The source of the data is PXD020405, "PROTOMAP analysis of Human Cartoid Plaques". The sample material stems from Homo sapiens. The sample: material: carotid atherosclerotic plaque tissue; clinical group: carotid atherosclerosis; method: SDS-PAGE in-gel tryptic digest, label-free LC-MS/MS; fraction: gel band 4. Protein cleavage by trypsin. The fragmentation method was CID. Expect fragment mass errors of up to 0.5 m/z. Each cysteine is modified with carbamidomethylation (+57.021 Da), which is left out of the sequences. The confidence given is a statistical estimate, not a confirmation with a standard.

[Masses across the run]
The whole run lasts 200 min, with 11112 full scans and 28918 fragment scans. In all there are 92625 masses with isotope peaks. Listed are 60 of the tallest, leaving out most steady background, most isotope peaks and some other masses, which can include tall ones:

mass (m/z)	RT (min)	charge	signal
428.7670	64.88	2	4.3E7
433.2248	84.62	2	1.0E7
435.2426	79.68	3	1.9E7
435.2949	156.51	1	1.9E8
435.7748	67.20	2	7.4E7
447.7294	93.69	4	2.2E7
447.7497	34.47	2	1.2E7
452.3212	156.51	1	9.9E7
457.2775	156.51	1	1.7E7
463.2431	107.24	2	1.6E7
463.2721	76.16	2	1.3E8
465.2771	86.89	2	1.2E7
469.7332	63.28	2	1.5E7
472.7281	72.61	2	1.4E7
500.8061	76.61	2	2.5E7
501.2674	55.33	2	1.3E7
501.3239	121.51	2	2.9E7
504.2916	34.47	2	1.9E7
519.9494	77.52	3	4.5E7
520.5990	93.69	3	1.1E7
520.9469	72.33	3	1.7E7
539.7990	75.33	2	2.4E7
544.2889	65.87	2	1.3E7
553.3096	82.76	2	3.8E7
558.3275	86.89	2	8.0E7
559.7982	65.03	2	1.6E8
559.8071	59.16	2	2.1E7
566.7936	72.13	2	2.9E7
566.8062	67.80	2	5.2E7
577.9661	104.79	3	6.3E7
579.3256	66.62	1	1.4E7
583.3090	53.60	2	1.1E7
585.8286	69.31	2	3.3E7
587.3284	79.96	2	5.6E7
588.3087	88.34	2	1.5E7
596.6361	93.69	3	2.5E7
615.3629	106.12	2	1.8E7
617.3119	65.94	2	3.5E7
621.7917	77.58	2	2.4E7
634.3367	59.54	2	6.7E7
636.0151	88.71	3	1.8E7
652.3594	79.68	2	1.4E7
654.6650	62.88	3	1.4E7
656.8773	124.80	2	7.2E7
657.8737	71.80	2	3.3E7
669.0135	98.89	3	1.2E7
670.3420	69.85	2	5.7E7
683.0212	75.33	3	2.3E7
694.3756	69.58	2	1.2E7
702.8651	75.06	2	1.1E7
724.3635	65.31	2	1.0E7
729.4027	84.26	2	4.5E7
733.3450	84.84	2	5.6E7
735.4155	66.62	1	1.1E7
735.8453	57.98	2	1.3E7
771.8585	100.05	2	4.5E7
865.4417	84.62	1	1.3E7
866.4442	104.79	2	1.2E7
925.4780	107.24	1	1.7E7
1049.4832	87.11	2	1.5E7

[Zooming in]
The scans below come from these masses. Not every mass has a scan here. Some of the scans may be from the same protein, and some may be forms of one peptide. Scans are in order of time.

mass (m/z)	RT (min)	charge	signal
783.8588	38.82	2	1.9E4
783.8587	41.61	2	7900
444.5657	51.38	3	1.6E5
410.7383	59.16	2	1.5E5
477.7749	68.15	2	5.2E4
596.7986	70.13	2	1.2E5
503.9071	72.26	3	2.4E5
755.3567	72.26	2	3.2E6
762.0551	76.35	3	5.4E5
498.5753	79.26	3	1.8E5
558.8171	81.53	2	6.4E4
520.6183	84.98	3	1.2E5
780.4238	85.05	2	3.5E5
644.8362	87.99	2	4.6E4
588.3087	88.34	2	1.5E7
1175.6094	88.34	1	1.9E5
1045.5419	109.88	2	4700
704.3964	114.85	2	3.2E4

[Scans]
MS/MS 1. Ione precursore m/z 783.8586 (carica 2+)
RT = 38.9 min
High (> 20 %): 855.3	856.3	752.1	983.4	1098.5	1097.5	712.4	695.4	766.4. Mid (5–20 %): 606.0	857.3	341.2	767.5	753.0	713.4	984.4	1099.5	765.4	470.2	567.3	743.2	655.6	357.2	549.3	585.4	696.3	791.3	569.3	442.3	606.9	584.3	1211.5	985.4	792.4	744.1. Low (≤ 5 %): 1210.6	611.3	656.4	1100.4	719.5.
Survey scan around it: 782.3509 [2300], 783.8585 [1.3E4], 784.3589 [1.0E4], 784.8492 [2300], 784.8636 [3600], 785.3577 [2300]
Top hit: AGEVINQPM[Oxidation]M[Dioxidation]MAAR
Posterior probability: 0.20
Close rivals: AGEVINQPMM[Dioxidation]M[Oxidation]AAR, 0.05; AGEVINQPM[Dioxidation]MM[Oxidation]AAR, 0.05
Protein: Vinculin (VCL, P18206), if the peptide is right
Assignments for the leading candidate:
611.3 y5
855.3 y7
983.4 y8
1097.5 y9
549.3 y9^2
1210.6 y10
606.0 y10^2
655.6 y11^2
357.2 b4
470.2 b5
584.3 b6
712.4 b7
567.3 b6-NH3
695.4 b7-NH3
791.3 b8-H2O
442.3 a5
696.3 b7-NH3 iso1
856.3 y7 iso1
984.4 y8 iso1

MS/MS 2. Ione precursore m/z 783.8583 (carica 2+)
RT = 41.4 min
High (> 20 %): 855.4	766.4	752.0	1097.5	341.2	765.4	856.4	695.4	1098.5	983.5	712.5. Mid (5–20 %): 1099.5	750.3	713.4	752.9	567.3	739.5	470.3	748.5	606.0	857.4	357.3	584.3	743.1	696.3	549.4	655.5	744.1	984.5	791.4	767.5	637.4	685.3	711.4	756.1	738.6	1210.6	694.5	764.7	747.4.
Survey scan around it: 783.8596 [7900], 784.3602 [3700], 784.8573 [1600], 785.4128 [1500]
Top hit: AGEVINQPM[Oxidation]M[Dioxidation]MAAR
Posterior probability: 0.10
Close rivals: AGEVINQPMM[Oxidation]M[Dioxidation]AAR, 0.10; AGEVINQPM[Oxidation]MM[Dioxidation]AAR, 0.10
Protein: Vinculin (VCL, P18206), if the peptide is right
Assignments for the leading candidate:
855.4 y7
983.5 y8
1097.5 y9
549.4 y9^2
1210.6 y10
606.0 y10^2
655.5 y11^2
748.5 y13^2
357.3 b4
470.3 b5
584.3 b6
712.5 b7
739.5 y13-H2O^2
567.3 b6-NH3
694.5 b7-H2O
695.4 b7-NH3
791.4 b8-H2O
696.3 b7-NH3 iso1
856.4 y7 iso1
984.5 y8 iso1
1098.5 y9 iso1

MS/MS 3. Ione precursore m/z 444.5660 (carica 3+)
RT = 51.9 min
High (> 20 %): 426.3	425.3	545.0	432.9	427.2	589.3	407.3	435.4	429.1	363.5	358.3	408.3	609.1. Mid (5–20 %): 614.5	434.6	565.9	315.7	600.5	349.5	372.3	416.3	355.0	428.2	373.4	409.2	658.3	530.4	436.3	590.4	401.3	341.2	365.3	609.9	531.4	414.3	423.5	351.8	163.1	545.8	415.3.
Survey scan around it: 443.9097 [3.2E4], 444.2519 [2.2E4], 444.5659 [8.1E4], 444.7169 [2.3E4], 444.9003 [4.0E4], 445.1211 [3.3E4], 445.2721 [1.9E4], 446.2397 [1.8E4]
Top hit: NSKN[Deamidated]QGIEEALK
Posterior probability: 0.35
Close rivals: NSKNQ[Deamidated]GIEEALK, 0.05
Protein: Vinculin (VCL, P18206), if the peptide is right
Assignments for the leading candidate:
589.3 y5
351.8 y6^2
565.9 y10^2
315.7 b6^2
372.3 b7^2
590.4 y5 iso1

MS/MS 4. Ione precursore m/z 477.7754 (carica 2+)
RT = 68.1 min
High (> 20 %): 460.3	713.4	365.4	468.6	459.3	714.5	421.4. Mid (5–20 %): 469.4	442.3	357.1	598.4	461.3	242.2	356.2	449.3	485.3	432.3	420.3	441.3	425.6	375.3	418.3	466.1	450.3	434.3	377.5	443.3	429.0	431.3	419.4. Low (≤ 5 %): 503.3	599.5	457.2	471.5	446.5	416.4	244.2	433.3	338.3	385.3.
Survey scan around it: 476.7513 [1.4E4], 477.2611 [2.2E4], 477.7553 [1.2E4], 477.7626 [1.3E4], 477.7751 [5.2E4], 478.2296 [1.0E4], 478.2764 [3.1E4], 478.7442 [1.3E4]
Top hit: LKDLFYR
Posterior probability: 0.99
Protein: Huntingtin-interacting protein 1 (HIP1, O00291)
Assignments:
338.3 y2
485.3 y3
598.4 y4
713.4 y5
421.4 y6^2
242.2 b2
442.3 a4
357.1 b3 or y5^2
714.5 y5 iso1

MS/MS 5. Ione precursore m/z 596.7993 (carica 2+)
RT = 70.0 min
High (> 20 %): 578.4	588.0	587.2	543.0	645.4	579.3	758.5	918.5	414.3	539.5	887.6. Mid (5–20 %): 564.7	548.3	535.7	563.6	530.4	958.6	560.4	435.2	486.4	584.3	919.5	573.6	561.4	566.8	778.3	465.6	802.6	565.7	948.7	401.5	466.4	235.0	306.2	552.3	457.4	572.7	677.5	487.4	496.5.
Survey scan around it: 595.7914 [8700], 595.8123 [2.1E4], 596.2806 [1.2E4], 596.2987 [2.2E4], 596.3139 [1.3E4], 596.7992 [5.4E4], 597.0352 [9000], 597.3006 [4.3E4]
Top hit: M[Oxidation]SAEIN[Deamidated]EIIR
Posterior probability: 0.98
Protein: Vinculin (VCL, P18206)
Assignments:
401.5 y3
530.4 y4
645.4 y5
758.5 y6
887.6 y7
958.6 y8
235.0 b2
306.2 b3
435.2 b4
548.3 b5
588.0 precursor-H2O^2

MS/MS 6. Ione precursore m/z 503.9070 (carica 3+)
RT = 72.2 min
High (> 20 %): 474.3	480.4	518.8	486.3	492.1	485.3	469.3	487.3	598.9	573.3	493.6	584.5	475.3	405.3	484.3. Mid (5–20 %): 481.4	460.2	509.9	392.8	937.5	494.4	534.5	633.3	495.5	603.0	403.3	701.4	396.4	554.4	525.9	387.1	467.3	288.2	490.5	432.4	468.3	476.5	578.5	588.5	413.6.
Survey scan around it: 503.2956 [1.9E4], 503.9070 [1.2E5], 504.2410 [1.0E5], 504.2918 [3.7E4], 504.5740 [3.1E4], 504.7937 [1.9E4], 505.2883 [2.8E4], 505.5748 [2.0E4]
Top hit: M[Oxidation]LGQM[Oxidation]TDQVADLR
Posterior probability: 0.90
Protein: Vinculin (VCL, P18206)
Assignments:
288.2 y2
403.3 y3
474.3 y4
573.3 y5
701.4 y6
405.3 b7^2
937.5 b8
469.3 b8^2
518.8 b9^2
554.4 b10^2
396.4 b7-H2O^2
460.2 b8-H2O^2
509.9 b9-H2O^2
603.0 b11-H2O^2
475.3 y4 iso1

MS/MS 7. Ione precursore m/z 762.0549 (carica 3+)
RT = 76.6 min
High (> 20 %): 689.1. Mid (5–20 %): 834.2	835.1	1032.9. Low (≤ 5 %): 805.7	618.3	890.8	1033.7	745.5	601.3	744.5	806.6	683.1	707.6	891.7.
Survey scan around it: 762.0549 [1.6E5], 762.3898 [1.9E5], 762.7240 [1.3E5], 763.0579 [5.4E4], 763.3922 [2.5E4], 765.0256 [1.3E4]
Top hit: GYP[Oxidation]GNIGPVGAAGAP[Oxidation]GPHGPVGPAGK
Posterior probability: 0.30
Protein: Collagen alpha-2(I) chain (COL1A2, P08123), if the peptide is right
Assignments:
805.7 y19^2
834.2 y20^2
890.8 y21^2
1032.9 y24^2
689.1 y24^3
618.3 b6

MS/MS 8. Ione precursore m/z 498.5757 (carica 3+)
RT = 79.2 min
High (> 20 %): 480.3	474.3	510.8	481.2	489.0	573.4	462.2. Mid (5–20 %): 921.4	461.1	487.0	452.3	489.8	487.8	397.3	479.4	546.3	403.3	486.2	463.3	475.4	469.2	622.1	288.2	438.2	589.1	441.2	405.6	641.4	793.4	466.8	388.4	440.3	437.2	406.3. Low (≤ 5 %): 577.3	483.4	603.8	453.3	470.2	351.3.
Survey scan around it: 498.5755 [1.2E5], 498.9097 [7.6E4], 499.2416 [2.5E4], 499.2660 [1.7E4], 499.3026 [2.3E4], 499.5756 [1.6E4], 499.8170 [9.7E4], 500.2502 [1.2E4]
Relative to scan 6, this peptide measures about 15.99 Da lighter. The peaks in common include scan 6's y2, y3, y4 and y5. Moved by the same mass, divided by the ion's charge: scan 6's b7^2 to 397.3, b8 to 921.4, b8^2 to 461.1, b9^2 to 510.8, b10^2 to 546.3.
Top hit: M[Oxidation]LGQMTDQVADLR
Posterior probability: 0.55
Close rivals: MLGQM[Oxidation]TDQVADLR, 0.40
Protein: Vinculin (VCL, P18206)
Assignments for the leading candidate:
288.2 y2
403.3 y3
474.3 y4
573.4 y5
351.3 y6^2
577.3 b5
793.4 b7
397.3 b7^2
921.4 b8
461.1 b8^2
510.8 b9^2
546.3 b10^2
603.8 b11^2
452.3 b8-H2O^2
475.4 y4 iso1

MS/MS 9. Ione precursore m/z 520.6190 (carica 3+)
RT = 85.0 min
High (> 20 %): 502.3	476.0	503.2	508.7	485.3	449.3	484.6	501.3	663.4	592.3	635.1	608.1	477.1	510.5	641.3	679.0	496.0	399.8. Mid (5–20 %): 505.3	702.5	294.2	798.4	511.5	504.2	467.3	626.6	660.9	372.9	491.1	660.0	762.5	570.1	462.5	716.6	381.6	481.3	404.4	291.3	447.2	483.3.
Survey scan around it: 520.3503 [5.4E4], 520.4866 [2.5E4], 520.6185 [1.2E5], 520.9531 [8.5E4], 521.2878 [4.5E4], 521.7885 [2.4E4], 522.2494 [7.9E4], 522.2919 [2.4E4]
Top hit: GVNQATAGVVASTISGK
Posterior probability: 0.90
Protein: Huntingtin-interacting protein 1 (HIP1, O00291)
Assignments:
291.3 y3
404.4 y4
505.3 y5
592.3 y6
663.4 y7
762.5 y8
381.6 y8^2
702.5 y15^2
798.4 b9
399.8 b9^2
449.3 b10^2
484.6 b11^2
679.0 b15^2
476.0 b11-H2O^2
626.6 b14-H2O^2

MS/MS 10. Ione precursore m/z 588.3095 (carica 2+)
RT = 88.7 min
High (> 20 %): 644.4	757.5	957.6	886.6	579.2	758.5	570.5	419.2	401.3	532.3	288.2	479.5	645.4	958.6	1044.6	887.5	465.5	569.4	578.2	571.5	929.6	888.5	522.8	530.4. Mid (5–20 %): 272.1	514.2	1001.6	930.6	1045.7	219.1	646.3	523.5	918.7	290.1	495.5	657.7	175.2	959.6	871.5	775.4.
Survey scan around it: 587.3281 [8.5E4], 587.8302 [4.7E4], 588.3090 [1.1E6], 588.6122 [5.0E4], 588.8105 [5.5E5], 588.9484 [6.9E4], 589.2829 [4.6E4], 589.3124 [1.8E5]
Top hit: MSAEINEIIR
Posterior probability: 0.99
Protein: Vinculin (VCL, P18206)
Assignments:
175.2 y1
288.2 y2
401.3 y3
530.4 y4
644.4 y5
757.5 y6
886.6 y7
957.6 y8
479.5 y8^2
1044.6 y9
522.8 y9^2
219.1 b2
290.1 b3
419.2 b4
532.3 b5
646.3 b6
775.4 b7
888.5 b8
1001.6 b9
272.1 b3-H2O
514.2 b5-H2O
871.5 b8-NH3
579.2 precursor-H2O^2
645.4 y5 iso1
758.5 y6 iso1
887.5 y7 iso1
958.6 y8 iso1
1045.7 y9 iso1

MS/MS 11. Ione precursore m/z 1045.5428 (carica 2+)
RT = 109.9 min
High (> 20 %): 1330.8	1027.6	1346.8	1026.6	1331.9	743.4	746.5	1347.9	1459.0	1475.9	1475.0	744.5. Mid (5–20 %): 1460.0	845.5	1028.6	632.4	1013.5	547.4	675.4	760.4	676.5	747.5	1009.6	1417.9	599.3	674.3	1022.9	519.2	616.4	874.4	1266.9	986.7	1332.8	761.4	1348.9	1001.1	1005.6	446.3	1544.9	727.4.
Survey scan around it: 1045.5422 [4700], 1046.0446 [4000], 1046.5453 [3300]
Top hit: VAM[Dioxidation]ANIQPQM[Oxidation]LVAGATSIAR
Posterior probability: 0.35
Protein: Vinculin (VCL, P18206), if the peptide is right
Assignments:
446.3 y4
547.4 y5
675.4 y7
746.5 y8
845.5 y9
1330.8 y13
1459.0 y14
519.2 b5
632.4 b6
760.4 b7
743.4 b7-NH3
744.5 b7-NH3 iso1
747.5 y8 iso1
1331.9 y13 iso1
1460.0 y14 iso1

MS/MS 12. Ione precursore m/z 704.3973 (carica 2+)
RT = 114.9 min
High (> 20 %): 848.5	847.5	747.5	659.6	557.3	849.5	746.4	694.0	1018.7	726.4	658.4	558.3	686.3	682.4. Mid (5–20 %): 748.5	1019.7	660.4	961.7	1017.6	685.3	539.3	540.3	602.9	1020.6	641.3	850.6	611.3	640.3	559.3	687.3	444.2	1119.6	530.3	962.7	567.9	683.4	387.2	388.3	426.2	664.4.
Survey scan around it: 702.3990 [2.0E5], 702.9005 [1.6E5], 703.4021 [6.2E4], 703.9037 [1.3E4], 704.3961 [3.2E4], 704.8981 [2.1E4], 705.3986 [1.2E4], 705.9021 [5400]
Top hit: AIPDLTAPVAAVQAA
Posterior probability: 0.75
Protein: Vinculin (VCL, P18206), if the peptide is right
Assignments:
530.3 y6
726.4 y8
611.3 b6
682.4 b7
1119.6 b12
664.4 b7-H2O
683.4 b7 iso1

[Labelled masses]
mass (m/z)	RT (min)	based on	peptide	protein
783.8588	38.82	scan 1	AGEVINQPM[Oxidation]M[Dioxidation]MAAR (only a guess)	VCL, if the peptide is right
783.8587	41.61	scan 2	AGEVINQPM[Oxidation]M[Dioxidation]MAAR (only a guess)	VCL, if the peptide is right
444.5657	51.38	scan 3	NSKN[Deamidated]QGIEEALK (only a guess)	VCL, if the peptide is right
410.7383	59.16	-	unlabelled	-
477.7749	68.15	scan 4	LKDLFYR	HIP1
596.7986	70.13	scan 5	M[Oxidation]SAEIN[Deamidated]EIIR	VCL
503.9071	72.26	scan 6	M[Oxidation]LGQM[Oxidation]TDQVADLR	VCL
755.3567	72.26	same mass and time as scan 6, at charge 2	M[Oxidation]LGQM[Oxidation]TDQVADLR	VCL
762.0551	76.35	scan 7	GYP[Oxidation]GNIGPVGAAGAP[Oxidation]GPHGPVGPAGK (only a guess)	COL1A2, if the peptide is right
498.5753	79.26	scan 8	M[Oxidation]LGQMTDQVADLR (site uncertain)	VCL
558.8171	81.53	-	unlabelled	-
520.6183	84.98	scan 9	GVNQATAGVVASTISGK	HIP1
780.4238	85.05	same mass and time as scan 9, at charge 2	GVNQATAGVVASTISGK	HIP1
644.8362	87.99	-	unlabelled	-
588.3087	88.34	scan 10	MSAEINEIIR	VCL
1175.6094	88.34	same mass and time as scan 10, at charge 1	MSAEINEIIR	VCL
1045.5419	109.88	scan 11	VAM[Dioxidation]ANIQPQM[Oxidation]LVAGATSIAR (only a guess)	VCL, if the peptide is right
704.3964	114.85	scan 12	AIPDLTAPVAAVQAA (uncertain)	VCL, if the peptide is right

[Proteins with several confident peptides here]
- Scans 4 and 9: 2 peptides of Huntingtin-interacting protein 1 (HIP1, O00291). These scans cover residues 269-275 and 941-957 of its 1037 residues.
- Scans 5, 6, 8 and 10: 2 peptides of Vinculin (VCL, P18206). These scans cover residues 237-246 and 327-339 of its 1134 residues. Scans 1, 2, 3, 11 and 12 may belong here too.